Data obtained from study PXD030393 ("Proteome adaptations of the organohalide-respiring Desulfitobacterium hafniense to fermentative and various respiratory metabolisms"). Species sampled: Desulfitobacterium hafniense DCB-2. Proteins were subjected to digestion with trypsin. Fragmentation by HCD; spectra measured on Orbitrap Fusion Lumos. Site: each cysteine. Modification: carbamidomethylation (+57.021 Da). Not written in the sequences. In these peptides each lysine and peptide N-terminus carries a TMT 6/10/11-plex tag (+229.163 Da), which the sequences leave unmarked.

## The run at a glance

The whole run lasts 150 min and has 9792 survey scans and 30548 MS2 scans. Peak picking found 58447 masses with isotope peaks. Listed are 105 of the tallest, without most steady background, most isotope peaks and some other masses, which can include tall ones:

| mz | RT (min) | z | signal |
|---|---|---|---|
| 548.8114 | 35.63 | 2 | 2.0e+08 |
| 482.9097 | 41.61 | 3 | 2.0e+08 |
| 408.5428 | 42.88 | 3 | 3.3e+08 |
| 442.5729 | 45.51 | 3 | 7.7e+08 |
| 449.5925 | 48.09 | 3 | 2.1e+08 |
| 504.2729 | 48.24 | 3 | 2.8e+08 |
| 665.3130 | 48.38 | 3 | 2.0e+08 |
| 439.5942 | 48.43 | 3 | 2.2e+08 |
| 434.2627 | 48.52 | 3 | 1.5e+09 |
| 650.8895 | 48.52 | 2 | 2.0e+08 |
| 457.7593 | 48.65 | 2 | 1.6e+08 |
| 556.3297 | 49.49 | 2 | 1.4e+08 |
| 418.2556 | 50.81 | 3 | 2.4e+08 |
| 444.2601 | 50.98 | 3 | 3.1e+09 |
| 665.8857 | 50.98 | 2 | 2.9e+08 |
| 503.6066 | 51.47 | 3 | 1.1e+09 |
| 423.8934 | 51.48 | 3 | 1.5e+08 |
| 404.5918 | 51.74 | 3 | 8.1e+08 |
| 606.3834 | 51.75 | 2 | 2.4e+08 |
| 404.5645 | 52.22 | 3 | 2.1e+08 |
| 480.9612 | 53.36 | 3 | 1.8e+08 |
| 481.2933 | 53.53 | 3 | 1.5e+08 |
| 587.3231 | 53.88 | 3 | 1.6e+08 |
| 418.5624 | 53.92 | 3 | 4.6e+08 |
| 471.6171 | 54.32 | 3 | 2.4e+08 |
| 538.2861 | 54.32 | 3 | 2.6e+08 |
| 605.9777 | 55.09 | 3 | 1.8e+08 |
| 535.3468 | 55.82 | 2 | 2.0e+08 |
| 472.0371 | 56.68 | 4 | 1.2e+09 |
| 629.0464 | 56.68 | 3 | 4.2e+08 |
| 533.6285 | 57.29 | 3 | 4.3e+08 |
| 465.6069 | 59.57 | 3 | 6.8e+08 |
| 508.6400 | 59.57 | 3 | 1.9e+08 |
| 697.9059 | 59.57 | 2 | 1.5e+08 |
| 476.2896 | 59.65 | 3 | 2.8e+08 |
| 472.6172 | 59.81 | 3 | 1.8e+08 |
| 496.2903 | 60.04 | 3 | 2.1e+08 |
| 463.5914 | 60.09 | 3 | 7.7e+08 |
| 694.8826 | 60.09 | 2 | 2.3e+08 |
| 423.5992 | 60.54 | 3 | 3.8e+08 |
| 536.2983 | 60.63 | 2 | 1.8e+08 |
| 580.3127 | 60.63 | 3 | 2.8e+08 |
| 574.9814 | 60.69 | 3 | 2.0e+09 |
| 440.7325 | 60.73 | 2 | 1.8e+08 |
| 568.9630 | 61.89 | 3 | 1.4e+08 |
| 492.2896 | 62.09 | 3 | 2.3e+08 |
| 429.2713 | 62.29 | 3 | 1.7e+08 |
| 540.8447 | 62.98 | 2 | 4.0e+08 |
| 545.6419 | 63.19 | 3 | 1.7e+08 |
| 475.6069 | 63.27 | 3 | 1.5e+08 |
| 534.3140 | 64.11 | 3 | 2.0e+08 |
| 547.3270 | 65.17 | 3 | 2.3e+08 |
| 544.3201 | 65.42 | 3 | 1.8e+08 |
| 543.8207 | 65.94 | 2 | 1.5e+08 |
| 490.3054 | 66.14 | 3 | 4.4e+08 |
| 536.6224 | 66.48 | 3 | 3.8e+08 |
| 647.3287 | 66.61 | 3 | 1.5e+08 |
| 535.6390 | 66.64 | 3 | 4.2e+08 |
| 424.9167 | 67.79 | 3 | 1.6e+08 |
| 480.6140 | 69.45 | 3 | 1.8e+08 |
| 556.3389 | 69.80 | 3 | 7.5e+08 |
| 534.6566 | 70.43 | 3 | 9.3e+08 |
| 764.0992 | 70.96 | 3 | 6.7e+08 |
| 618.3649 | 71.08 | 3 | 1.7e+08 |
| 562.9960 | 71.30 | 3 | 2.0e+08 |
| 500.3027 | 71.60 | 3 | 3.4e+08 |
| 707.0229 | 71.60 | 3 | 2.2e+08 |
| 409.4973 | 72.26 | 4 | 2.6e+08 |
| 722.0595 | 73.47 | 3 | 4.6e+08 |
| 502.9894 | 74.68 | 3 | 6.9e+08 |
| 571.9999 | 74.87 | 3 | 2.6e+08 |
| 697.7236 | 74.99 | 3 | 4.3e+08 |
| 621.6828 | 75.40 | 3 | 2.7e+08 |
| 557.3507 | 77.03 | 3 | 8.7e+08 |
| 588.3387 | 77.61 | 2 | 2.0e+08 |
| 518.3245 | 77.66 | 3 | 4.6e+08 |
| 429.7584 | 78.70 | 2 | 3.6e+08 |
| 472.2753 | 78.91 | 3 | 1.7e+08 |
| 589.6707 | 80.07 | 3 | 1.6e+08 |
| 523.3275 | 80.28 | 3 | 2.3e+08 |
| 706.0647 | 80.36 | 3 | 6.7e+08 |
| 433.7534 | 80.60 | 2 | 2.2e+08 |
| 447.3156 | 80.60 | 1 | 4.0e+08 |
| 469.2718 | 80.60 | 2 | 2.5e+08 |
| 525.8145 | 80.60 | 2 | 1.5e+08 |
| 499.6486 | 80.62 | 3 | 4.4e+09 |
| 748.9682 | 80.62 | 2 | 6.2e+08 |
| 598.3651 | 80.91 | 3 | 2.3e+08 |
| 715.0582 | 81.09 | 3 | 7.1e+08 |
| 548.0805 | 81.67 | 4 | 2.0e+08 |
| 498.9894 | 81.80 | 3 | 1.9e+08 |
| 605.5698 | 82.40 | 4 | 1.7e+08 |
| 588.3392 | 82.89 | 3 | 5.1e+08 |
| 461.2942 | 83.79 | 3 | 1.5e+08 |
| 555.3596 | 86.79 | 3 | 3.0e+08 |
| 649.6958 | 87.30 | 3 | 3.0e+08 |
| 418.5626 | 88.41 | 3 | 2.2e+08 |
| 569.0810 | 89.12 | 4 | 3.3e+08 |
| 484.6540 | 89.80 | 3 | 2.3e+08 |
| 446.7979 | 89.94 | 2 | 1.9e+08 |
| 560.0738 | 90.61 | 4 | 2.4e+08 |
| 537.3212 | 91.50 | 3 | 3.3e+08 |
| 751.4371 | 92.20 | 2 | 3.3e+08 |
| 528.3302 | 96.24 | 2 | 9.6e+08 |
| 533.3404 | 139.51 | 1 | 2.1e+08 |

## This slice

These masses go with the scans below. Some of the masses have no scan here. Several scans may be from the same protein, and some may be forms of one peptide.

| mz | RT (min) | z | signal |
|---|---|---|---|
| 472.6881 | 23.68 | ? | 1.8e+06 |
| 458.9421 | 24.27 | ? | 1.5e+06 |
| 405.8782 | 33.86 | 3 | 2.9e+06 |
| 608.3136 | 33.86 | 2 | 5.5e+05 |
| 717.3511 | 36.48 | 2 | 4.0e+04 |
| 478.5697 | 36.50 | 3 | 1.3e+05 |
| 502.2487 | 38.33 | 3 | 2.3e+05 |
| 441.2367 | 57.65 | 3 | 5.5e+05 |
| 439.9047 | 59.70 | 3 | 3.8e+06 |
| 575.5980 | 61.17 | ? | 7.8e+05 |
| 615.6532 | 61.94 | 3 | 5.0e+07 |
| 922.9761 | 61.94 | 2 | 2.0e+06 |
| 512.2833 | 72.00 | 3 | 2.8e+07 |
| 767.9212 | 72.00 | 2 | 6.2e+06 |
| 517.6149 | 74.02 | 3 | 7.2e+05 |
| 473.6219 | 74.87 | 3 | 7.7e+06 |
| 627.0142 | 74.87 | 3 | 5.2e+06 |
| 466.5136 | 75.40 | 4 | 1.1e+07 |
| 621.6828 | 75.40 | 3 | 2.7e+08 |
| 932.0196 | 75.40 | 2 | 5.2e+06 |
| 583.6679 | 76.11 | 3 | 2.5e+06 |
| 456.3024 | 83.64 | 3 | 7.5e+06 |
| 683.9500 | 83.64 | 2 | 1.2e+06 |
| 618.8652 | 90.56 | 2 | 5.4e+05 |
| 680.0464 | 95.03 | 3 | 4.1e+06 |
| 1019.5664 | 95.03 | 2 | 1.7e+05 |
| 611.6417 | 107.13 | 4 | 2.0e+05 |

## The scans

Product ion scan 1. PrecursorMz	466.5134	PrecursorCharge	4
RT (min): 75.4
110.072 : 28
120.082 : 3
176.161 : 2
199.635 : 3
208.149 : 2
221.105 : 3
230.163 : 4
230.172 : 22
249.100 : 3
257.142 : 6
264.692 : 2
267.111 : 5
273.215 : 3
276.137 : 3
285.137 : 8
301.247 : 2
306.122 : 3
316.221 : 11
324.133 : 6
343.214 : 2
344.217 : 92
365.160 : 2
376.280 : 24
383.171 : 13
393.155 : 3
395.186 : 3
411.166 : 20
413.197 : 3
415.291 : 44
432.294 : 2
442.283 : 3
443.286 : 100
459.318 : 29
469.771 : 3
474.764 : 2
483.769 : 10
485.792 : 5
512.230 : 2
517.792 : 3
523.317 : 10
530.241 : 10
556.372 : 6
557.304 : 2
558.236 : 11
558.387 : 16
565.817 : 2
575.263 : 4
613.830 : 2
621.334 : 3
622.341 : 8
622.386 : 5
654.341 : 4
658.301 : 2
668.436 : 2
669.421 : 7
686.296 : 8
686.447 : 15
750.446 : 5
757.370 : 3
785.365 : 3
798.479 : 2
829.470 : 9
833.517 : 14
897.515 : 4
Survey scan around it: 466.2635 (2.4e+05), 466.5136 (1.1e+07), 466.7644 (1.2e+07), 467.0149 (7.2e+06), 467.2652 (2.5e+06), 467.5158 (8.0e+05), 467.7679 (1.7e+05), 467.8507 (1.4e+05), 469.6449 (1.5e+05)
ID: NVISGEHFQVM[+15.9949]K
Confidence: 99%
From: Adenosylhomocysteinase (ahcY, B8G010)
Fragment assignments:
376.280: y1+
523.317: y2+
622.386: y3+
750.446: y4+
897.515: y5+
517.792: y6++
654.341: y9++
344.217: b1+
443.286: b2+
556.372: b3+
829.470: b6+
483.769: b7++
557.304: b8++
621.334: b9++
459.318: y2-CH4SO+
558.387: y3-CH4SO+
686.447: y4-CH4SO+
833.517: y5-CH4SO+
485.792: y6-CH4SO++
622.341: y9-CH4SO++
474.764: b7-H2O++
316.221: a1+
415.291: a2+
249.100: internal-EH-H2O
257.142: internal-HF-CO
267.111: internal-EH
276.137: internal-FQ
285.137: internal-HF
306.122: internal-GEH-H2O
324.133: internal-GEH
411.166: internal-SGEH
413.197: internal-HFQ
110.072: H immonium
120.082: F immonium
230.172: intact tag

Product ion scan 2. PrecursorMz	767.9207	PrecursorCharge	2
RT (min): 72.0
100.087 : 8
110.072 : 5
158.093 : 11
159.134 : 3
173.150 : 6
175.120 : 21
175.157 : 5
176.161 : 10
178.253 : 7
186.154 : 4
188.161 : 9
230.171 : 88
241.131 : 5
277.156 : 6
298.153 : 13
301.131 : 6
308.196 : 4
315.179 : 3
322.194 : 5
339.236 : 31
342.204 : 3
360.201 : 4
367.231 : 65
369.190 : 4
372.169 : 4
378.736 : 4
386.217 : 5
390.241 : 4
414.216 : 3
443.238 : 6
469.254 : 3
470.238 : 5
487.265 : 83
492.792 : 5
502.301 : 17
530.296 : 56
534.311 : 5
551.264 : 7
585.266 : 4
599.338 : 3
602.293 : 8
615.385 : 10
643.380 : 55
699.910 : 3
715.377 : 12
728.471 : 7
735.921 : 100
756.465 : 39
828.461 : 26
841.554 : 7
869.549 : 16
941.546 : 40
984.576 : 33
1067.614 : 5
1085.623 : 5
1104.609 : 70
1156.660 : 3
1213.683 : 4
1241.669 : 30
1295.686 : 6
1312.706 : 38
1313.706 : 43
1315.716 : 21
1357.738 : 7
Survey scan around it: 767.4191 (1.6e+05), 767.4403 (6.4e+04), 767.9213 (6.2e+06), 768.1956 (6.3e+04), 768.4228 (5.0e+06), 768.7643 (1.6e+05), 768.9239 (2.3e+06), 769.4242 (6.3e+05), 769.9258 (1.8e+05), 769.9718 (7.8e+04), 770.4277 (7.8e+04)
ID: HYIIIDTAGM[+15.9949]R
Confidence: 99%
From: GTPase Der (der, B8G2P9)
Fragment assignments:
175.120: y1+
551.264: y5+
367.231: b1+
530.296: b2+
643.380: b3+
756.465: b4+
869.549: b5+
984.576: b6+
492.792: b6++
1085.623: b7+
1156.660: b8+
1213.683: b9+
158.093: y1-NH3+
315.179: y3-CH4SO+
386.217: y4-CH4SO+
487.265: y5-CH4SO+
602.293: y6-CH4SO+
715.377: y7-CH4SO+
828.461: y8-CH4SO+
941.546: y9-CH4SO+
1104.609: y10-CH4SO+
1067.614: b7-H2O+
534.311: b7-H2O++
339.236: a1+
502.301: a2+
615.385: a3+
728.471: a4+
841.554: a5+
735.921: prec-CH4SO++
342.204: internal-IID
390.241: internal-YII
110.072: H immonium
230.171: intact tag

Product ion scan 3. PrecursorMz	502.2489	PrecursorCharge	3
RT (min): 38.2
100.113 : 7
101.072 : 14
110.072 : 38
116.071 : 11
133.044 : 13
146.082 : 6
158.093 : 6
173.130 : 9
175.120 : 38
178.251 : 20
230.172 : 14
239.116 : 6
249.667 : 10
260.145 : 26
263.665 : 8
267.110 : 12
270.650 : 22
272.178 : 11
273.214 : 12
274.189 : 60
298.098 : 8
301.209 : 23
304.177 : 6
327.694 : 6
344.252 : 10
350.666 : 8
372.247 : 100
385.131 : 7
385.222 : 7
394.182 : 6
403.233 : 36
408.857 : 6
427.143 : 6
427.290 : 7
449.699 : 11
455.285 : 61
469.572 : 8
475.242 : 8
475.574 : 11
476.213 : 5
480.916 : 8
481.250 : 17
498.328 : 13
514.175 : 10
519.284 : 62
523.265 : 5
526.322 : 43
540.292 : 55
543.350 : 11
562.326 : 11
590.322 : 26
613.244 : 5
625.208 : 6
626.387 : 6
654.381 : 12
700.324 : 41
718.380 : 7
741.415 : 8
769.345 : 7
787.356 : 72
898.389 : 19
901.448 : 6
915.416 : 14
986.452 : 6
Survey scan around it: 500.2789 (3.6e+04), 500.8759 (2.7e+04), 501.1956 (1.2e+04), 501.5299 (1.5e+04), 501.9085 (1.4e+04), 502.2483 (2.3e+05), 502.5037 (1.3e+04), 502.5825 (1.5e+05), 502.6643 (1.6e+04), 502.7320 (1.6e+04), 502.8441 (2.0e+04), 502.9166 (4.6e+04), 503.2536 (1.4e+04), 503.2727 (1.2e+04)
ID: AAM[+15.9949]AQSCHEVR
Confidence: 99%
From: Adenosylhomocysteinase (ahcY, B8G010)
Fragment assignments:
175.120: y1+
274.189: y2+
403.233: y3+
540.292: y4+
270.650: y4++
700.324: y5+
350.666: y5++
787.356: y6+
394.182: y6++
915.416: y7+
986.452: y8+
301.209: b1+
372.247: b2+
519.284: b3+
590.322: b4+
718.380: b5+
158.093: y1-NH3+
385.222: y3-H2O+
523.265: y4-NH3+
769.345: y6-H2O+
898.389: y7-NH3+
449.699: y7-NH3++
455.285: b3-CH4SO+
526.322: b4-CH4SO+
654.381: b5-CH4SO+
741.415: b6-CH4SO+
901.448: b7-CH4SO+
273.214: a1+
344.252: a2+
562.326: a4+
480.916: prec-CH4SO+++
239.116: internal-HE-CO
267.110: internal-HE
298.098: internal-CH
385.131: internal-SCH
427.143: internal-CHE
514.175: internal-SCHE
101.072: Q immonium
110.072: H immonium
133.044: C(cam) immonium
230.172: intact tag

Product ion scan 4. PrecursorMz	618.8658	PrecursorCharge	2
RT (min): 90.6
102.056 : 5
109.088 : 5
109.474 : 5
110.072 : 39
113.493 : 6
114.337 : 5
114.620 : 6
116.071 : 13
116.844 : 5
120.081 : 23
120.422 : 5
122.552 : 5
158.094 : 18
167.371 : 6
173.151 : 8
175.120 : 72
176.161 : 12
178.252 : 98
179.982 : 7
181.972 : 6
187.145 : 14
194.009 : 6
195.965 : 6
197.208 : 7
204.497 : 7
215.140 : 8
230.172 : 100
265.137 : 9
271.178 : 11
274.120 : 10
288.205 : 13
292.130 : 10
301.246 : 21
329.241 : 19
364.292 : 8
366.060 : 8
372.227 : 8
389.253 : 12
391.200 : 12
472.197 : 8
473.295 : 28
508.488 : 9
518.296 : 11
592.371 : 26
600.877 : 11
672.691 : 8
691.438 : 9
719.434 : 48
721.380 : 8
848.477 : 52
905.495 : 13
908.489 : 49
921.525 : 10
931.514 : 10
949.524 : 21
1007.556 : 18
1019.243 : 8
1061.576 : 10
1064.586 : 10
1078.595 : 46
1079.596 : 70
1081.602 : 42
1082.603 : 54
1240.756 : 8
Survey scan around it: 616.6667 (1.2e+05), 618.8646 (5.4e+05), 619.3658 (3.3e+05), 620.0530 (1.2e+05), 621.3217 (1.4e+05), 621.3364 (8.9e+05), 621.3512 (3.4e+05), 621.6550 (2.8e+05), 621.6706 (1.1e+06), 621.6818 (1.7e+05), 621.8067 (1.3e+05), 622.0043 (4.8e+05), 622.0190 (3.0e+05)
ID: VGSFVETLR
Confidence: 99%
From: Hemerythrin-like metal-binding protein (Dhaf_2262, B8FST2)
Fragment assignments:
175.120: y1+
288.205: y2+
389.253: y3+
518.296: y4+
908.489: y8+
329.241: b1+
473.295: b3+
719.434: b5+
848.477: b6+
949.524: b7+
158.094: y1-NH3+
271.178: y2-NH3+
372.227: y3-NH3+
931.514: b7-H2O+
301.246: a1+
691.438: a5+
921.525: a7+
274.120: internal-GSF-H2O
292.130: internal-GSF
391.200: internal-GSFV
102.056: E immonium
120.081: F immonium
230.172: intact tag

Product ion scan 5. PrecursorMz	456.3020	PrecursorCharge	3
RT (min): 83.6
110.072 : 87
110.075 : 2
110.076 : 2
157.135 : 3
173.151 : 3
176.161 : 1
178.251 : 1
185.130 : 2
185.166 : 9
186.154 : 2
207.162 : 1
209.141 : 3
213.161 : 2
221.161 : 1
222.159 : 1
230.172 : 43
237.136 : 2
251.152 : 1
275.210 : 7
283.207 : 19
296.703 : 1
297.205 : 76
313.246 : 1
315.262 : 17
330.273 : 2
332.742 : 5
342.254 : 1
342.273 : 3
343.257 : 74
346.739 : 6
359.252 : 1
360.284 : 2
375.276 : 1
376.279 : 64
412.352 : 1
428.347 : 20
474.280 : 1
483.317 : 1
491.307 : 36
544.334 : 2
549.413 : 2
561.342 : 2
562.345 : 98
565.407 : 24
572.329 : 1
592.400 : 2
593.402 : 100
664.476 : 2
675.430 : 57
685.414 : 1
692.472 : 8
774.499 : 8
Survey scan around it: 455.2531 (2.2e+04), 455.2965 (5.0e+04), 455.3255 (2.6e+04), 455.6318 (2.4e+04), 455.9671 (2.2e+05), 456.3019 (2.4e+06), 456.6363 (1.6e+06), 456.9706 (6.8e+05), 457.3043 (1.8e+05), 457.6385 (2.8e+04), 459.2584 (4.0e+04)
ID: LIHVIADK
Confidence: 99%
From: Alpha-1,4 glucan phosphorylase (Dhaf_3199, B8G1G6)
Fragment assignments:
376.279: y1+
491.307: y2+
562.345: y3+
675.430: y4+
774.499: y5+
343.257: b1+
593.402: b3+
297.205: b3++
692.472: b4+
346.739: b4++
359.252: y1-NH3+
474.280: y2-NH3+
544.334: y3-H2O+
315.262: a1+
428.347: a2+
565.407: a3+
664.476: a4+
157.135: internal-IA-CO
185.130: internal-IA
185.166: internal-VI-CO
209.141: internal-HV-CO
213.161: internal-VI
237.136: internal-HV
251.152: internal-IH
110.072: H immonium
230.172: intact tag

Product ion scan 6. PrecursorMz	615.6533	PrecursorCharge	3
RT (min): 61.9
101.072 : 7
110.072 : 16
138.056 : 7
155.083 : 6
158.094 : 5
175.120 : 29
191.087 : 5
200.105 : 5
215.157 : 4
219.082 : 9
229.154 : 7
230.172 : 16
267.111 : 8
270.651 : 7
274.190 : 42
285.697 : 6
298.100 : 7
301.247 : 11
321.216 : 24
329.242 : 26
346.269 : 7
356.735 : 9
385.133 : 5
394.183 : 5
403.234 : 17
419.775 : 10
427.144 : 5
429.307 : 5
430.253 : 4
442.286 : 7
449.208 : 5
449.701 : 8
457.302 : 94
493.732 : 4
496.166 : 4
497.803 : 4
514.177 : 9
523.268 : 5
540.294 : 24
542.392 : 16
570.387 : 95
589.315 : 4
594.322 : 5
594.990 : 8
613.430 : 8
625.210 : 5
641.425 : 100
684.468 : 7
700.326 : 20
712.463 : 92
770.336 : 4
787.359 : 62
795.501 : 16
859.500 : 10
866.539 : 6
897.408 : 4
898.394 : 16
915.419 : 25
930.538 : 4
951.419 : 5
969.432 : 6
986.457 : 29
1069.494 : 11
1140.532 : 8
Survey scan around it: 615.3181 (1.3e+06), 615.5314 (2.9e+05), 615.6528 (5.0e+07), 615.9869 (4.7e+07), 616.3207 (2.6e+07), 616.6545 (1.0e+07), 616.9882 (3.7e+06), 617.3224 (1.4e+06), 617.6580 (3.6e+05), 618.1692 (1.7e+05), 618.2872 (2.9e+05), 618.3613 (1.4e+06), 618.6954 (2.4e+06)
Against scan 3, the neutral mass is about 340.21 Da heavier. The peaks in common include that scan's y3+, y4+, y4++, y5+, y6+, y6++, y7+ and y8+. Moved by the same mass: that scan's b1+ to 641.425 (b4+ here), b2+ to 712.463 (b5+ here), b3+ to 859.500 (b6+ here), b4+ to 930.538 (b7+ here).
ID: VQLAAM[+15.9949]AQSCHEVR
Confidence: 99%
From: Adenosylhomocysteinase (ahcY, B8G010)
Fragment assignments:
175.120: y1+
274.190: y2+
403.234: y3+
540.294: y4+
270.651: y4++
700.326: y5+
787.359: y6+
394.183: y6++
915.419: y7+
986.457: y8+
493.732: y8++
329.242: b1+
457.302: b2+
570.387: b3+
641.425: b4+
712.463: b5+
859.500: b6+
930.538: b7+
158.094: y1-NH3+
523.268: y4-NH3+
770.336: y6-NH3+
897.408: y7-H2O+
898.394: y7-NH3+
449.208: y7-H2O++
449.701: y7-NH3++
969.432: y8-NH3+
1069.494: y9-CH4SO+
1140.532: y10-CH4SO+
795.501: b6-CH4SO+
866.539: b7-CH4SO+
301.247: a1+
429.307: a2+
542.392: a3+
613.430: a4+
684.468: a5+
594.322: prec-CH4SO+++
191.087: internal-AM[+15.9949]-CO
200.105: internal-AQ
219.082: internal-AM[+15.9949]
267.111: internal-HE
298.100: internal-CH
385.133: internal-SCH
427.144: internal-CHE
514.177: internal-SCHE
101.072: Q immonium
110.072: H immonium
230.172: intact tag

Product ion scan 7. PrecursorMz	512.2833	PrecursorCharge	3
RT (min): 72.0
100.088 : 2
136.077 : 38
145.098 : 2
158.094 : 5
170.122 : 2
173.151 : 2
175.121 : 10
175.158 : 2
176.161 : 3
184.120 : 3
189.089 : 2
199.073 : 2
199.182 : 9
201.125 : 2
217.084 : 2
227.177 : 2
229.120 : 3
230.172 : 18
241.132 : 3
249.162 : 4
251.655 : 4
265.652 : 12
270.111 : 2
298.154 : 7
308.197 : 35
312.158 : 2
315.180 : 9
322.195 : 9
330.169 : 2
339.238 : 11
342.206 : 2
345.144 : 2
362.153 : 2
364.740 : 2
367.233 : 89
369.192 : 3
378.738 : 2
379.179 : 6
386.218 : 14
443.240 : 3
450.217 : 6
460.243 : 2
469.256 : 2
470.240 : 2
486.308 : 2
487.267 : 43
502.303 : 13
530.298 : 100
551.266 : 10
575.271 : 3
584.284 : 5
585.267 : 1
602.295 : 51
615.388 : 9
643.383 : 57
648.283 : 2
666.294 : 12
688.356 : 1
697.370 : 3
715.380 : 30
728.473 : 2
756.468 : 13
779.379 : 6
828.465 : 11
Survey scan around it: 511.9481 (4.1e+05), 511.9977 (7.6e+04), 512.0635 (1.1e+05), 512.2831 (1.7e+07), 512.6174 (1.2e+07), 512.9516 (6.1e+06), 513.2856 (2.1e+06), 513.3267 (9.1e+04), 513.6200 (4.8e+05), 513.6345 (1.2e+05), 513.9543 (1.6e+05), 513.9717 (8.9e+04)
Same neutral mass as scan 2, at another charge and at about the same time. Shared peaks include scan 2's b1+, b2+, b3+, b4+, y1+ and y5+.
ID: HYIIIDTAGM[+15.9949]R
Confidence: 99%
From: GTPase Der (der, B8G2P9)
Fragment assignments:
175.121: y1+
379.179: y3+
450.217: y4+
551.266: y5+
666.294: y6+
779.379: y7+
367.233: b1+
184.120: b1++
530.298: b2+
265.652: b2++
643.383: b3+
322.195: b3++
756.468: b4+
378.738: b4++
158.094: y1-NH3+
315.180: y3-CH4SO+
362.153: y3-NH3+
386.218: y4-CH4SO+
487.267: y5-CH4SO+
602.295: y6-CH4SO+
648.283: y6-H2O+
715.380: y7-CH4SO+
828.465: y8-CH4SO+
339.238: a1+
502.303: a2+
615.388: a3+
728.473: a4+
189.089: internal-DT-CO
199.073: internal-DT-H2O
199.182: internal-II-CO
201.125: internal-ID-CO
217.084: internal-DT
227.177: internal-II
229.120: internal-ID
312.158: internal-IDT-H2O
330.169: internal-IDT
342.206: internal-IID
345.144: internal-DTAG
136.077: Y immonium
230.172: intact tag

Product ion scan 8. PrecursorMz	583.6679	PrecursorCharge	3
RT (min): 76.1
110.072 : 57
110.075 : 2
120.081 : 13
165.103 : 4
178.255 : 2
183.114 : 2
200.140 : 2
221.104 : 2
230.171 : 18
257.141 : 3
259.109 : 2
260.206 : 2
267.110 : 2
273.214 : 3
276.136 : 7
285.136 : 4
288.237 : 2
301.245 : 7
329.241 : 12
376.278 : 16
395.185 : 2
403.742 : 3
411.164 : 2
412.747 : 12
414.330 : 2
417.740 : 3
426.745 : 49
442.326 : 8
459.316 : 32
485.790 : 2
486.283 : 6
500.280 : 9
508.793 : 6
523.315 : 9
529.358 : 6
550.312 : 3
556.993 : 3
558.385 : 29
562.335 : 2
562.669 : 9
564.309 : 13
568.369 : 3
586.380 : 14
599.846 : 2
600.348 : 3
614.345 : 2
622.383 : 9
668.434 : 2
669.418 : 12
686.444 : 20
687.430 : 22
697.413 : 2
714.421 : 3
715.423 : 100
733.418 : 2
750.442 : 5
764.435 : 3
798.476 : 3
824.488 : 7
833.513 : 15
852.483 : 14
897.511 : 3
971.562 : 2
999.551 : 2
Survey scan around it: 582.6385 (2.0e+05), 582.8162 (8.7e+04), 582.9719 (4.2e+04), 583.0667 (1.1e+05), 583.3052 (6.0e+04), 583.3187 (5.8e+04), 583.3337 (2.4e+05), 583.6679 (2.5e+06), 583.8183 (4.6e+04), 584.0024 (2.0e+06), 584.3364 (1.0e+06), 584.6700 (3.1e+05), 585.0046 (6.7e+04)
Relative to scan 1, this peptide measures about 114.04 Da lighter. Shared peaks include scan 1's y1+, y2+, y3+, y4+ and y5+. Moved by the same mass, divided by the ion's charge: scan 1's b2+ to 329.241 (b1+ here), b3+ to 442.326 (b2+ here), b6+ to 715.423 (b5+ here), b7++ to 426.745 (b6++ here), b8++ to 500.280 (b7++ here).
ID: VISGEHFQVM[+15.9949]K
Confidence: 99%
From: Adenosylhomocysteinase (ahcY, B8G010)
Fragment assignments:
376.278: y1+
523.315: y2+
622.383: y3+
750.442: y4+
897.511: y5+
329.241: b1+
442.326: b2+
529.358: b3+
586.380: b4+
715.423: b5+
852.483: b6+
426.745: b6++
999.551: b7+
500.280: b7++
564.309: b8++
459.316: y2-CH4SO+
686.444: y4-CH4SO+
733.418: y4-NH3+
833.513: y5-CH4SO+
568.369: b4-H2O+
697.413: b5-H2O+
417.740: b6-H2O++
301.245: a1+
414.330: a2+
558.385: a4+
687.430: a5+
824.488: a6+
971.562: a7+
562.335: prec-CH4SO+++
257.141: internal-HF-CO
267.110: internal-EH
276.136: internal-FQ
285.136: internal-HF
411.164: internal-SGEH
110.072: H immonium
120.081: F immonium
230.171: intact tag

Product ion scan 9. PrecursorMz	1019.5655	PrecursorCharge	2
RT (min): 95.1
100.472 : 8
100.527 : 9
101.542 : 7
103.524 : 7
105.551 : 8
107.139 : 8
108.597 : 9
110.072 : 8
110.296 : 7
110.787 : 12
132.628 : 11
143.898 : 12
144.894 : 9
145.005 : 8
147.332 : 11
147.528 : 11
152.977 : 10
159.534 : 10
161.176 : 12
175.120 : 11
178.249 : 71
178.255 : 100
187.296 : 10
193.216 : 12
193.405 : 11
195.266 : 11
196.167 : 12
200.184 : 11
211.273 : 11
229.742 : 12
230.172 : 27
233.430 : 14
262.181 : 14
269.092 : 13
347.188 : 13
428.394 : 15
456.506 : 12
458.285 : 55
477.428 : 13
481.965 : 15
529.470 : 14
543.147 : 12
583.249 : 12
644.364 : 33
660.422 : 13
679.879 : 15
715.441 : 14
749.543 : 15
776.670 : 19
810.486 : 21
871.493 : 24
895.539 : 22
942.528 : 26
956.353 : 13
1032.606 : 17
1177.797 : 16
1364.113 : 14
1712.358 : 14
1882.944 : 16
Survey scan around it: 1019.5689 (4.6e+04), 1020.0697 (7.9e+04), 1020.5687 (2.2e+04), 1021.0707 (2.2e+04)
ID: IDWVQAHM[+15.9949]PVLNTLR
Confidence: 90%
From: Adenosylhomocysteinase (ahcY, B8G010)
Fragment assignments:
175.120: y1+
715.441: y6+
458.285: b2+
644.364: b3+
871.493: b5+
942.528: b6+
895.539: y8-CH4SO+
1032.606: y9-CH4SO+
110.072: H immonium
230.172: intact tag

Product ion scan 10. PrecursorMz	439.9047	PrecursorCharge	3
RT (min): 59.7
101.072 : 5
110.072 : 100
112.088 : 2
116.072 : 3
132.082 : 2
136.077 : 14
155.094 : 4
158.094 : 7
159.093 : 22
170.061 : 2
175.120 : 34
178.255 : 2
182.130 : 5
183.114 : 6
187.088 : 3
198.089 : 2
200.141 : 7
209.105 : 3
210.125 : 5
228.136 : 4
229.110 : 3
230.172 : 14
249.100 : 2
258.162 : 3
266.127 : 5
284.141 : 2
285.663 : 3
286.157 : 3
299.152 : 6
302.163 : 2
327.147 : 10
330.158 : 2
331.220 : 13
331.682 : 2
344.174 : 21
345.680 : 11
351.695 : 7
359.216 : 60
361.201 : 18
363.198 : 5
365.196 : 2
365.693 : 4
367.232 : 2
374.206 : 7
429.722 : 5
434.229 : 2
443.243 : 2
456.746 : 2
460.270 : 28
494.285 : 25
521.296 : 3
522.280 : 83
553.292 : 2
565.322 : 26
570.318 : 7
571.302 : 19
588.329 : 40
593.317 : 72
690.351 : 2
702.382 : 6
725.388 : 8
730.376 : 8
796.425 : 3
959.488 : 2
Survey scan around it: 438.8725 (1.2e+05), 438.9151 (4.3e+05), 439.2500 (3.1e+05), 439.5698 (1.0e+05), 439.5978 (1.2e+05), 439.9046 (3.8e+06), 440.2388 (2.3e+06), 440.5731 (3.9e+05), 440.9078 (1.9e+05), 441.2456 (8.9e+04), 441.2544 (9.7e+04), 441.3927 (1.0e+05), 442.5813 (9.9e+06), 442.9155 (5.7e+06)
ID: EYAHQVWR
Confidence: 99%
From: Alpha-1,4 glucan phosphorylase (Dhaf_3199, B8G1G6)
Fragment assignments:
175.120: y1+
361.201: y2+
460.270: y3+
588.329: y4+
725.388: y5+
363.198: y5++
796.425: y6+
959.488: y7+
359.216: b1+
522.280: b2+
593.317: b3+
730.376: b4+
365.693: b4++
429.722: b5++
158.094: y1-NH3+
344.174: y2-NH3+
443.243: y3-NH3+
570.318: y4-H2O+
571.302: y4-NH3+
286.157: y4-NH3++
331.220: a1+
494.285: a2+
565.322: a3+
702.382: a4+
434.229: prec-NH3+++
200.141: internal-QV-CO
209.105: internal-AH
228.136: internal-QV
266.127: internal-HQ
365.196: internal-HQV
101.072: Q immonium
110.072: H immonium
112.088: R-NH3 immonium
136.077: Y immonium
159.093: W immonium
230.172: intact tag

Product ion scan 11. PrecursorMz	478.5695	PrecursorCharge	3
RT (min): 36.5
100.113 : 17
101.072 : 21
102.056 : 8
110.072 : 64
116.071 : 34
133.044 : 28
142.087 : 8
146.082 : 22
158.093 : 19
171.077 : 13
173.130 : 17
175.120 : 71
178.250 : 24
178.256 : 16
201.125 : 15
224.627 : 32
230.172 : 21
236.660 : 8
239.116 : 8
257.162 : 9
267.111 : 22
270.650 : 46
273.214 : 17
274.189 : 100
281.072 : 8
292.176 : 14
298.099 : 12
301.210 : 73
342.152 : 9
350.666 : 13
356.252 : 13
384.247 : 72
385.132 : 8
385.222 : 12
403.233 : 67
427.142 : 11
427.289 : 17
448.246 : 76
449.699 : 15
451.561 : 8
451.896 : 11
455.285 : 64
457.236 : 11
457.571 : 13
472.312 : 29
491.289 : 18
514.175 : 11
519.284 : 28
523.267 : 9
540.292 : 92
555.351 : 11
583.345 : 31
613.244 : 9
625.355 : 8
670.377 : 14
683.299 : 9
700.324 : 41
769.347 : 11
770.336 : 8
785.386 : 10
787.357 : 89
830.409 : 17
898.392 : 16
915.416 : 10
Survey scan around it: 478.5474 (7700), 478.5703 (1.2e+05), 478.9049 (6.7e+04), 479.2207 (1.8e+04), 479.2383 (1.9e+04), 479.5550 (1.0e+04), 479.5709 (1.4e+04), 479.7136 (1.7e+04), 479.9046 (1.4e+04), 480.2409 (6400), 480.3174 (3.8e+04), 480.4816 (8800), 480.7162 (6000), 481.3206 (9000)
Against scan 3, this peptide measures about 71.04 Da lighter. Recurring here: scan 3's y2+, y3+, y4+, y4++, y5+, y5++, y6+ and y7+. Moved by the same mass: scan 3's b3+ to 448.246 (b2+ here), b4+ to 519.284 (b3+ here).
ID: AM[+15.9949]AQSCHEVR
Confidence: 99%
From: Adenosylhomocysteinase (ahcY, B8G010)
Fragment assignments:
175.120: y1+
274.189: y2+
403.233: y3+
540.292: y4+
270.650: y4++
700.324: y5+
350.666: y5++
787.357: y6+
915.416: y7+
301.210: b1+
448.246: b2+
519.284: b3+
158.093: y1-NH3+
257.162: y2-NH3+
385.222: y3-H2O+
523.267: y4-NH3+
683.299: y5-NH3+
342.152: y5-NH3++
769.347: y6-H2O+
770.336: y6-NH3+
898.392: y7-NH3+
449.699: y7-NH3++
384.247: b2-CH4SO+
455.285: b3-CH4SO+
583.345: b4-CH4SO+
670.377: b5-CH4SO+
830.409: b6-CH4SO+
273.214: a1+
491.289: a3+
457.236: prec-CH4SO+++
239.116: internal-HE-CO
267.111: internal-HE
298.099: internal-CH
385.132: internal-SCH
427.142: internal-CHE
514.175: internal-SCHE
101.072: Q immonium
102.056: E immonium
110.072: H immonium
133.044: C(cam) immonium
230.172: intact tag
457.571: prec-CH4SO+++ M+1

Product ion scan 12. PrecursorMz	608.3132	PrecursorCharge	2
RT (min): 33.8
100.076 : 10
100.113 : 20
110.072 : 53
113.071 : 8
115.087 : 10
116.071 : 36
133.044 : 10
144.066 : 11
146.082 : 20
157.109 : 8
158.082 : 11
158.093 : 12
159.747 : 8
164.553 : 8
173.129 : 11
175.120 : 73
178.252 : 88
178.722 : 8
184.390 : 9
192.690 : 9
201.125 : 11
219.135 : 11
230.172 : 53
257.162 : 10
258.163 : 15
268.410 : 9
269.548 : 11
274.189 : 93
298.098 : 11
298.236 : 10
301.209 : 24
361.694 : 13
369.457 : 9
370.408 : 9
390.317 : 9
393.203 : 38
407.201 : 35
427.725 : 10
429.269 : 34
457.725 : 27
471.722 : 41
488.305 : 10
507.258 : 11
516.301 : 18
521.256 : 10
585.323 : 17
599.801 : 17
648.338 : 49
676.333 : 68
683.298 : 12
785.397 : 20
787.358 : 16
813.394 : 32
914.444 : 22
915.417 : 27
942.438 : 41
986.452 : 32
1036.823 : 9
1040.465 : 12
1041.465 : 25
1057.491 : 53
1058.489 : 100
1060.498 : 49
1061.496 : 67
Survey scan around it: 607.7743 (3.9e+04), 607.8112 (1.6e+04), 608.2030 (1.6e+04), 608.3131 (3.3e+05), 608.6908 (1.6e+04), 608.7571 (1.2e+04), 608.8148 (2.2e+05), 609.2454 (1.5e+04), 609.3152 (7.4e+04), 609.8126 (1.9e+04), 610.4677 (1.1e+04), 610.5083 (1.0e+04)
Compared with scan 11, the neutral mass is about 218.07 Da lighter. Shared peaks include that scan's b1+, y1+, y2+, y6+ and y7+.
ID: AQSCHEVR
Confidence: 99%
From: Adenosylhomocysteinase (ahcY, B8G010)
Fragment assignments:
175.120: y1+
274.189: y2+
787.358: y6+
915.417: y7+
301.209: b1+
429.269: b2+
516.301: b3+
676.333: b4+
813.394: b5+
407.201: b5++
942.438: b6+
471.722: b6++
521.256: b7++
157.109: y1-H2O+
158.093: y1-NH3+
257.162: y2-NH3+
683.298: y5-NH3+
488.305: a3+
648.338: a4+
785.397: a5+
914.444: a6+
599.801: prec-NH3++
110.072: H immonium
133.044: C(cam) immonium
230.172: intact tag

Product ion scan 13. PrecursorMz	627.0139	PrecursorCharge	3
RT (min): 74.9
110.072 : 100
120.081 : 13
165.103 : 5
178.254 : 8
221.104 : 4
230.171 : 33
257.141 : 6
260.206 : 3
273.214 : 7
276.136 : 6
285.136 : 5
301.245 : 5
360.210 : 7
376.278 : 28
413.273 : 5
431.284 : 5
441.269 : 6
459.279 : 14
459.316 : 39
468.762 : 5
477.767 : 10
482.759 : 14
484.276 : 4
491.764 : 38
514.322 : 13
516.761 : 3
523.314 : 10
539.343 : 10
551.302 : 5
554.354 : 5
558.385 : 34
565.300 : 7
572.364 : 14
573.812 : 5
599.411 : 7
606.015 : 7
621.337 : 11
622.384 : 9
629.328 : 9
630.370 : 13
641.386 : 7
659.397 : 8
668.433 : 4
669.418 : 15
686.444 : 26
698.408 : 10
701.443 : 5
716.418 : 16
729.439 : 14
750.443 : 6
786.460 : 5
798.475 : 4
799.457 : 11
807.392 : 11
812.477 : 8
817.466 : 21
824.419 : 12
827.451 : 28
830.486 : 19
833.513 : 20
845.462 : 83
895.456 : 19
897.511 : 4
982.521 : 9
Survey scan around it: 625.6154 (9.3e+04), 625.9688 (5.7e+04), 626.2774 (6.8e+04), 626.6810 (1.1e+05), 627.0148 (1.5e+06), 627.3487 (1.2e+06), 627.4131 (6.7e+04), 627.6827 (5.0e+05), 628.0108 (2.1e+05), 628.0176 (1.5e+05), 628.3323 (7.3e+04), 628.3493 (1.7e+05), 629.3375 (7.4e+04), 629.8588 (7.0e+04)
ID: unidentified

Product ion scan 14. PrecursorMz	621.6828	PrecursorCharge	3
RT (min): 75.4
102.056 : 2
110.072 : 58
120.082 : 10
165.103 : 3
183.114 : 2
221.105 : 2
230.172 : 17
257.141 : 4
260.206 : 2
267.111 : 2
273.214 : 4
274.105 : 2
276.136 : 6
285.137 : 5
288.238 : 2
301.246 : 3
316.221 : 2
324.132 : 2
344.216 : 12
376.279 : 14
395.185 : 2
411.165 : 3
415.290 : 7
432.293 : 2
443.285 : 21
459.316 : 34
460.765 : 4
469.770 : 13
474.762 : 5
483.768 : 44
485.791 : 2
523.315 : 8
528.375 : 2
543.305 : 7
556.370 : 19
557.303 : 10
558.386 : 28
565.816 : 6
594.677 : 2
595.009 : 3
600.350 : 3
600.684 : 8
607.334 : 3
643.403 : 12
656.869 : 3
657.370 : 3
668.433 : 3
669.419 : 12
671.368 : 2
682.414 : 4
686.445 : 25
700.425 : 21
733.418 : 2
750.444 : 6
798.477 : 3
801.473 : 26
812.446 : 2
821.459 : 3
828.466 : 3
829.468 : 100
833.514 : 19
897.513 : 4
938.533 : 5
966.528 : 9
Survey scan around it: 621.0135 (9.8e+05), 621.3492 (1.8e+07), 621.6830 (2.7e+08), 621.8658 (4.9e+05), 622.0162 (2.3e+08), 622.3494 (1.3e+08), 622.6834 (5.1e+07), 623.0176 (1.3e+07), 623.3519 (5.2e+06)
The same neutral mass as scan 1, at another charge and at about the same time. The peaks in common include scan 1's b3+, b6+, b7++, b8++, y1+, y2+, y4+ and y5+.
ID: NVISGEHFQVM[+15.9949]K
Confidence: 99%
From: Adenosylhomocysteinase (ahcY, B8G010)
Fragment assignments:
376.279: y1+
523.315: y2+
750.444: y4+
897.513: y5+
344.216: b1+
443.285: b2+
556.370: b3+
643.403: b4+
700.425: b5+
829.468: b6+
966.528: b7+
483.768: b7++
557.303: b8++
459.316: y2-CH4SO+
558.386: y3-CH4SO+
686.445: y4-CH4SO+
733.418: y4-NH3+
833.514: y5-CH4SO+
682.414: b5-H2O+
812.446: b6-NH3+
474.762: b7-H2O++
316.221: a1+
415.290: a2+
528.375: a3+
801.473: a6+
938.533: a7+
600.350: prec-CH4SO+++
257.141: internal-HF-CO
267.111: internal-EH
274.105: internal-SGE
276.136: internal-FQ
285.137: internal-HF
324.132: internal-GEH
411.165: internal-SGEH
102.056: E immonium
110.072: H immonium
120.082: F immonium
230.172: intact tag

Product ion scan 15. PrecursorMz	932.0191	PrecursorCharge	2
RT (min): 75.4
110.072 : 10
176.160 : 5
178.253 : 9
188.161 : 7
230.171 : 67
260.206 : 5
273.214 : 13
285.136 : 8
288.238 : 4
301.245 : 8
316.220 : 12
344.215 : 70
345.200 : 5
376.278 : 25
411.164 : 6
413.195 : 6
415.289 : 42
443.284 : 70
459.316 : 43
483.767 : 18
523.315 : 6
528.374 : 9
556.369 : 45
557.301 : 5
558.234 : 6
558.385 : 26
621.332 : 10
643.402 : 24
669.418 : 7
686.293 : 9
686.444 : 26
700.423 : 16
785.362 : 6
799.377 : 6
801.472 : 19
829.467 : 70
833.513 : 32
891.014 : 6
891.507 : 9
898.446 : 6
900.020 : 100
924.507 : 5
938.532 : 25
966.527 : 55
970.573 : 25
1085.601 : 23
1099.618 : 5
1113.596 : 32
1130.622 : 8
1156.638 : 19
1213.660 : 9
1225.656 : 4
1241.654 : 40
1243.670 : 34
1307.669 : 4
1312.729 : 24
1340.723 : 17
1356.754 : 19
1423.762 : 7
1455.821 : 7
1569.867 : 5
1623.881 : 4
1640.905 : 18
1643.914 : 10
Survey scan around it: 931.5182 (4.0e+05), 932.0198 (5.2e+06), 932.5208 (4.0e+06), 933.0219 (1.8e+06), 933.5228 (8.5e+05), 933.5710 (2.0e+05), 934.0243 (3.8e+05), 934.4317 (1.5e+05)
Same neutral mass as scan 1, in a different charge state and at about the same time. Shared peaks include that scan's b2+, b3+, b6+, b7++, b8++, b9++, y1+ and y2+.
ID: NVISGEHFQVM[+15.9949]K
Confidence: 99%
From: Adenosylhomocysteinase (ahcY, B8G010)
Fragment assignments:
376.278: y1+
523.315: y2+
1307.669: y9+
344.215: b1+
443.284: b2+
556.369: b3+
643.402: b4+
700.423: b5+
829.467: b6+
966.527: b7+
483.767: b7++
1113.596: b8+
557.301: b8++
1241.654: b9+
621.332: b9++
1340.723: b10+
459.316: y2-CH4SO+
558.385: y3-CH4SO+
686.444: y4-CH4SO+
833.513: y5-CH4SO+
970.573: y6-CH4SO+
1099.618: y7-CH4SO+
1156.638: y8-CH4SO+
1243.670: y9-CH4SO+
1356.754: y10-CH4SO+
1455.821: y11-CH4SO+
1423.762: b11-CH4SO+
316.220: a1+
415.289: a2+
528.374: a3+
801.472: a6+
938.532: a7+
1085.601: a8+
1213.660: a9+
1312.729: a10+
900.020: prec-CH4SO++
285.136: internal-HF
411.164: internal-SGEH
413.195: internal-HFQ
110.072: H immonium
230.171: intact tag

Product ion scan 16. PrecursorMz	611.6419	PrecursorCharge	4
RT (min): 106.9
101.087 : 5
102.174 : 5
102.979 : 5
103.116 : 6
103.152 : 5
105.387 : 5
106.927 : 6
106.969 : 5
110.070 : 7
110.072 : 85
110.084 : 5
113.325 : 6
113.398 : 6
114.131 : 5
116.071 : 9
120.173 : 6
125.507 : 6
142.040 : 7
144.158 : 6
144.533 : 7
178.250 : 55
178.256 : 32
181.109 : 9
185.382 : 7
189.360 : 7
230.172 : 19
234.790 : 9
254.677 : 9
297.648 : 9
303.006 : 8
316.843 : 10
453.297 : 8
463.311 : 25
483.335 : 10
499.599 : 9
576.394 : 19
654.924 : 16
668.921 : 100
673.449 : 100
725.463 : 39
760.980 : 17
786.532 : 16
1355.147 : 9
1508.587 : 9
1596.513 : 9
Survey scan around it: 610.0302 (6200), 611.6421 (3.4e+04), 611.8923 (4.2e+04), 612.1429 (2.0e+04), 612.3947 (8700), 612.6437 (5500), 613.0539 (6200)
ID: KLPPAEEIIAHLPLSK
Confidence: 99%
From: Phospho-2-dehydro-3-deoxyheptonate aldolase (Dhaf_2517, B8FUD1)
Fragment assignments:
463.311: y2+
576.394: y3+
673.449: y4+
786.532: y5+
483.335: b5++
668.921: b8++
725.463: b9++
760.980: b10++
453.297: y6-H2O++
110.072: H immonium
230.172: intact tag

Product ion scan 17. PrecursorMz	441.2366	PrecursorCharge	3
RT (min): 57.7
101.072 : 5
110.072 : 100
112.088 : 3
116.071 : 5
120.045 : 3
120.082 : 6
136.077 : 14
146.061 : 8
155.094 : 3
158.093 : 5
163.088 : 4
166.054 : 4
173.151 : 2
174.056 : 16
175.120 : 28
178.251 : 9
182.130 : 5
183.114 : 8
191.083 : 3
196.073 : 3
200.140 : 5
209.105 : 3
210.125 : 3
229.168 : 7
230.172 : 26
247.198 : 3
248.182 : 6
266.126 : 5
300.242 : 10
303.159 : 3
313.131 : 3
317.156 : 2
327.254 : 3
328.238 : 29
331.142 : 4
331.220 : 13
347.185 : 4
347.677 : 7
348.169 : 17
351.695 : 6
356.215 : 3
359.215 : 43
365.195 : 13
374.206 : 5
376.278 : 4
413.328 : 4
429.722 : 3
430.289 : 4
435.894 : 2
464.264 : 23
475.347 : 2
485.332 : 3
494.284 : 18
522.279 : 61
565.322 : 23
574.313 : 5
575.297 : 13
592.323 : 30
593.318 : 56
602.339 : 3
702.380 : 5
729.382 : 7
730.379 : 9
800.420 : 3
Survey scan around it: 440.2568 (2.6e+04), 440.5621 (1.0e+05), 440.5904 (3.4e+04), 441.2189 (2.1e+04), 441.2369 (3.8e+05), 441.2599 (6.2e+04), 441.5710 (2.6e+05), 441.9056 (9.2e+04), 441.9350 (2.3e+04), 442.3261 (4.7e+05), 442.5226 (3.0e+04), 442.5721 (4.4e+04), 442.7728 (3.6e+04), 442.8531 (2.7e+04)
Against scan 10, the neutral mass is about 4.00 Da heavier. Recurring here: scan 10's b1+, b2+, b3+, b4+, b5++ and y1+. Moved by the same mass: scan 10's y2+ to 365.195, y3+ to 464.264, y4+ to 592.323, y5+ to 729.382, y6+ to 800.420.
ID: EYAHQVW[+3.9949]R
Confidence: 90%
From: Alpha-1,4 glucan phosphorylase (Dhaf_3199, B8G1G6)
Fragment assignments:
175.120: y1+
365.195: y2+
464.264: y3+
592.323: y4+
729.382: y5+
800.420: y6+
359.215: b1+
522.279: b2+
593.318: b3+
730.379: b4+
429.722: b5++
158.093: y1-NH3+
347.185: y2-H2O+
348.169: y2-NH3+
574.313: y4-H2O+
331.220: a1+
494.284: a2+
565.322: a3+
702.380: a4+
209.105: internal-AH
266.126: internal-HQ
101.072: Q immonium
110.072: H immonium
112.088: R-NH3 immonium
136.077: Y immonium
230.172: intact tag

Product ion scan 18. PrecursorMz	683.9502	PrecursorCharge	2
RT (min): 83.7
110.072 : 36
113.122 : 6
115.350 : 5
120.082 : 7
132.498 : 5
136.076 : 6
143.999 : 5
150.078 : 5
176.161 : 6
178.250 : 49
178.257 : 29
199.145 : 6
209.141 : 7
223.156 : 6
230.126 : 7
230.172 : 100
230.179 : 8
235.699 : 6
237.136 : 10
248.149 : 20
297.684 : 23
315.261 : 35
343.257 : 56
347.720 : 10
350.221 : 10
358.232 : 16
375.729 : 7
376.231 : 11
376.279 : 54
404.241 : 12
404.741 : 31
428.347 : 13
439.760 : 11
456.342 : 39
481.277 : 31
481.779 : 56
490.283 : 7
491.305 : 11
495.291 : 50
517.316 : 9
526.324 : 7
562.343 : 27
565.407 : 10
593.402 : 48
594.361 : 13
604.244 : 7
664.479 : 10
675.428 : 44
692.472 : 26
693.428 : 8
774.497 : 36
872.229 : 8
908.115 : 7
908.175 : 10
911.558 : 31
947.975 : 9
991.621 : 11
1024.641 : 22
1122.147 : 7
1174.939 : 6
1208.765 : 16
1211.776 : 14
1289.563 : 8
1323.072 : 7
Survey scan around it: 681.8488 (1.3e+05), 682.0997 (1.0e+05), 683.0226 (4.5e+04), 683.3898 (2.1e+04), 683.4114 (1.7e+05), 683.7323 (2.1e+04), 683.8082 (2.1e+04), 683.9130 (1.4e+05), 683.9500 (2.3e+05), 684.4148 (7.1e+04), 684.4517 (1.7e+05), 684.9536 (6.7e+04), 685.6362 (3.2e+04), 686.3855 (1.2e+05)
The same neutral mass as scan 5, in a different charge state and at about the same time. Shared peaks include that scan's b1+, b3+, b4+, y1+, y2+, y3+, y4+ and y5+.
ID: LIHVIADK
Confidence: 99%
From: Alpha-1,4 glucan phosphorylase (Dhaf_3199, B8G1G6)
Fragment assignments:
376.279: y1+
491.305: y2+
562.343: y3+
675.428: y4+
774.497: y5+
911.558: y6+
1024.641: y7+
343.257: b1+
456.342: b2+
593.402: b3+
692.472: b4+
991.621: b7+
315.261: a1+
428.347: a2+
565.407: a3+
664.479: a4+
209.141: internal-HV-CO
237.136: internal-HV
350.221: internal-IHV
110.072: H immonium
230.172: intact tag

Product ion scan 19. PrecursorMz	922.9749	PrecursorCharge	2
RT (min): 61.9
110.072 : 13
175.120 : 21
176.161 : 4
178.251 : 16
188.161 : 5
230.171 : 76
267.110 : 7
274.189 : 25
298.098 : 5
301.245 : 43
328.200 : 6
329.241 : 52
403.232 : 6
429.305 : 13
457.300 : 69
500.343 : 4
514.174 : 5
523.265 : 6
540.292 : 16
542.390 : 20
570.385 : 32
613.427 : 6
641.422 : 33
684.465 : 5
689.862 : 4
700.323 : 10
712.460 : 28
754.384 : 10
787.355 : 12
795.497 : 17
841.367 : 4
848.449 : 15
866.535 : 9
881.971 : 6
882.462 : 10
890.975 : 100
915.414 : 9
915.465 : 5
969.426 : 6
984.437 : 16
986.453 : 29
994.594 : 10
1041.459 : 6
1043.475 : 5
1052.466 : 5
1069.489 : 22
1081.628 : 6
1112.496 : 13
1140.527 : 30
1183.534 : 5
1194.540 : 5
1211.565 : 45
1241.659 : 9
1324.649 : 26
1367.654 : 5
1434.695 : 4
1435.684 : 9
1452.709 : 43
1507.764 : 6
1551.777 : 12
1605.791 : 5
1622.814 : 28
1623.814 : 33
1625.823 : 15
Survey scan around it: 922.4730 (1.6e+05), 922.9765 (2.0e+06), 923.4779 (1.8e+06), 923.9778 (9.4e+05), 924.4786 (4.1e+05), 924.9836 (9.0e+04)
The same neutral mass as scan 6, in a different charge state and at about the same time. Shared peaks include that scan's y1+, y2+, y3+, y4+, y5+, y6+, y7+ and y8+.
ID: VQLAAM[+15.9949]AQSCHEVR
Confidence: 99%
From: Adenosylhomocysteinase (ahcY, B8G010)
Fragment assignments:
175.120: y1+
274.189: y2+
403.232: y3+
540.292: y4+
700.323: y5+
787.355: y6+
915.414: y7+
986.453: y8+
329.241: b1+
457.300: b2+
570.385: b3+
641.422: b4+
712.460: b5+
523.265: y4-NH3+
969.426: y8-NH3+
1069.489: y9-CH4SO+
1140.527: y10-CH4SO+
1211.565: y11-CH4SO+
1324.649: y12-CH4SO+
1452.709: y13-CH4SO+
795.497: b6-CH4SO+
866.535: b7-CH4SO+
994.594: b8-CH4SO+
1081.628: b9-CH4SO+
1241.659: b10-CH4SO+
1507.764: b12-CH4SO+
301.245: a1+
429.305: a2+
542.390: a3+
613.427: a4+
684.465: a5+
890.975: prec-CH4SO++
514.174: internal-SCHE
110.072: H immonium
230.171: intact tag

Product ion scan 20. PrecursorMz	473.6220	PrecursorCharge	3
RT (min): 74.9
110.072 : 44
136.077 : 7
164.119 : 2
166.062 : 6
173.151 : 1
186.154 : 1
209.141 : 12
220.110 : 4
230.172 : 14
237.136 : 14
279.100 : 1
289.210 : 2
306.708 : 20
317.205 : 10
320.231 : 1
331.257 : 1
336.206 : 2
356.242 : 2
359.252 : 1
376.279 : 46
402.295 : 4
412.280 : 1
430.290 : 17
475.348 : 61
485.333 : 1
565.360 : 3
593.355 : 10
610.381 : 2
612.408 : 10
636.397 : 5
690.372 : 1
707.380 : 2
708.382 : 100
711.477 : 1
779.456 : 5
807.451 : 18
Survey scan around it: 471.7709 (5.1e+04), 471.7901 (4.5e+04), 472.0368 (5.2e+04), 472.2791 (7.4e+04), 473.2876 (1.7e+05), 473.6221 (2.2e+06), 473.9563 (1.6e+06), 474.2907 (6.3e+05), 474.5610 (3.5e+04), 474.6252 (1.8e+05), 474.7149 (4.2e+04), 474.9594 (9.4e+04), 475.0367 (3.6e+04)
ID: SLYDVHVK
Confidence: 99%
From: Alpha-1,4 glucan phosphorylase (Dhaf_3199, B8G1G6)
Fragment assignments:
376.279: y1+
475.348: y2+
612.408: y3+
306.708: y3++
711.477: y4+
356.242: y4++
317.205: b1+
430.290: b2+
593.355: b3+
708.382: b4+
807.451: b5+
359.252: y1-NH3+
412.280: b2-H2O+
690.372: b4-H2O+
289.210: a1+
402.295: a2+
565.360: a3+
779.456: a5+
209.141: internal-VH-CO
237.136: internal-VH
279.100: internal-YD
336.206: internal-VHV
110.072: H immonium
136.077: Y immonium
230.172: intact tag

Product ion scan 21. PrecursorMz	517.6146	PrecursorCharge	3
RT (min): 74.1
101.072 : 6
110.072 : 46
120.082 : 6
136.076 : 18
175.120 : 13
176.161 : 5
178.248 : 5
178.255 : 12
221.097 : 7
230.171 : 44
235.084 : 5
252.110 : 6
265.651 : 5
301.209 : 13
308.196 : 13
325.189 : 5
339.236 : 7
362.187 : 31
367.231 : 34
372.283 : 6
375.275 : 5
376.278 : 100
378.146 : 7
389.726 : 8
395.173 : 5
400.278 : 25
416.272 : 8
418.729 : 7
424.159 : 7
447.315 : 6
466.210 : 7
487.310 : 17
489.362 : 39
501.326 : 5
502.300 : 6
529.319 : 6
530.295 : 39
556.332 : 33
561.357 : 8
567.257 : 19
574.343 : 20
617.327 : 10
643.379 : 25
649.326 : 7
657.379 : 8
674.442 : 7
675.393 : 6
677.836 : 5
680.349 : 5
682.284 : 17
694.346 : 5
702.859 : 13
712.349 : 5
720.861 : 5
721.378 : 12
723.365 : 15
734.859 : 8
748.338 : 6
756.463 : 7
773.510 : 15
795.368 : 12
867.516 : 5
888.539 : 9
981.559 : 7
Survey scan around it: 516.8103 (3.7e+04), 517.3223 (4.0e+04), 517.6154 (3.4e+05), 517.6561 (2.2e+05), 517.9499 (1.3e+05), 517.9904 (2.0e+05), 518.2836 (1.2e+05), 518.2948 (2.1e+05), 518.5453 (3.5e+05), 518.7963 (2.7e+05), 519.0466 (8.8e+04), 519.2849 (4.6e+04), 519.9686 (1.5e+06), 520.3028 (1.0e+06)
Compared with scan 7, this peptide measures about 15.99 Da heavier. The peaks in common include scan 7's b1+, b2+, b2++, b3+, b4+ and y1+. Shifted by that mass: that scan's y3+ to 395.173, y4+ to 466.210, y5+ to 567.257, y6+ to 682.284, y7+ to 795.368.
ID: HYIIIDTAGM[+31.9898]R
Confidence: 90%
From: GTPase Der (der, B8G2P9)
Fragment assignments:
175.120: y1+
395.173: y3+
466.210: y4+
567.257: y5+
682.284: y6+
795.368: y7+
367.231: b1+
530.295: b2+
265.651: b2++
643.379: b3+
756.463: b4+
378.146: y3-NH3+
339.236: a1+
502.300: a2+
110.072: H immonium
136.076: Y immonium
230.171: intact tag

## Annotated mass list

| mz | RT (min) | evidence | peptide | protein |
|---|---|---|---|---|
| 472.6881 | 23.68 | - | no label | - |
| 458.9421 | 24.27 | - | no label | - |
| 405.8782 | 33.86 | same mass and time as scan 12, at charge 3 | AQSCHEVR | ahcY |
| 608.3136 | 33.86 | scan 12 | AQSCHEVR | ahcY |
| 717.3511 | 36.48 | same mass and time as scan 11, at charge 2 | AM[+15.9949]AQSCHEVR | ahcY |
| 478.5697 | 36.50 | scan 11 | AM[+15.9949]AQSCHEVR | ahcY |
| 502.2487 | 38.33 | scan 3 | AAM[+15.9949]AQSCHEVR | ahcY |
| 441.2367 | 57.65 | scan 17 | EYAHQVW[+3.9949]R | Alpha-1,4 glucan phosphorylase (B8G1G6) |
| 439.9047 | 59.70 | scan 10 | EYAHQVWR | Alpha-1,4 glucan phosphorylase (B8G1G6) |
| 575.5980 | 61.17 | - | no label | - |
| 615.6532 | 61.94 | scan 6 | VQLAAM[+15.9949]AQSCHEVR | ahcY |
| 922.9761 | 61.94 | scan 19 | VQLAAM[+15.9949]AQSCHEVR | ahcY |
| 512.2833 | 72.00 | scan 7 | HYIIIDTAGM[+15.9949]R | der |
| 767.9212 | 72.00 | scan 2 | HYIIIDTAGM[+15.9949]R | der |
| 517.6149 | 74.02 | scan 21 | HYIIIDTAGM[+31.9898]R | der |
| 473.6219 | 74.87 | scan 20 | SLYDVHVK | Alpha-1,4 glucan phosphorylase (B8G1G6) |
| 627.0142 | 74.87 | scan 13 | no label | - |
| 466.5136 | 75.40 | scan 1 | NVISGEHFQVM[+15.9949]K | ahcY |
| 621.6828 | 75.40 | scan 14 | NVISGEHFQVM[+15.9949]K | ahcY |
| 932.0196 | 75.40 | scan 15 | NVISGEHFQVM[+15.9949]K | ahcY |
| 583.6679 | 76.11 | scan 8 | VISGEHFQVM[+15.9949]K | ahcY |
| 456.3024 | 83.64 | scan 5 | LIHVIADK | Alpha-1,4 glucan phosphorylase (B8G1G6) |
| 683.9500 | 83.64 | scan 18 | LIHVIADK | Alpha-1,4 glucan phosphorylase (B8G1G6) |
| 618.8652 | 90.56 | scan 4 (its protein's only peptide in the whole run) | VGSFVETLR | Hemerythrin-like metal-binding protein (B8FST2) (rests on one peptide) |
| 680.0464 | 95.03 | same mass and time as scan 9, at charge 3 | IDWVQAHM[+15.9949]PVLNTLR | ahcY |
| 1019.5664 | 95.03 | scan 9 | IDWVQAHM[+15.9949]PVLNTLR | ahcY |
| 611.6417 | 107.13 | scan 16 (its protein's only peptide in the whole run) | KLPPAEEIIAHLPLSK | Phospho-2-dehydro-3-deoxyheptonate aldolase (B8FUD1) (rests on one peptide) |

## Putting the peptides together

- Scans 1, 3, 6, 8, 9, 11, 12, 14, 15 and 19: 7 peptides of Adenosylhomocysteinase (ahcY, B8G010). These scans cover residues 30-44, 285-296 and 314-327 of its 428 residues.
- Scans 5, 10, 17, 18 and 20: 3 peptides of Alpha-1,4 glucan phosphorylase (Dhaf_3199, B8G1G6). These scans cover residues 538-545, 599-606 and 797-804 of its 811 residues.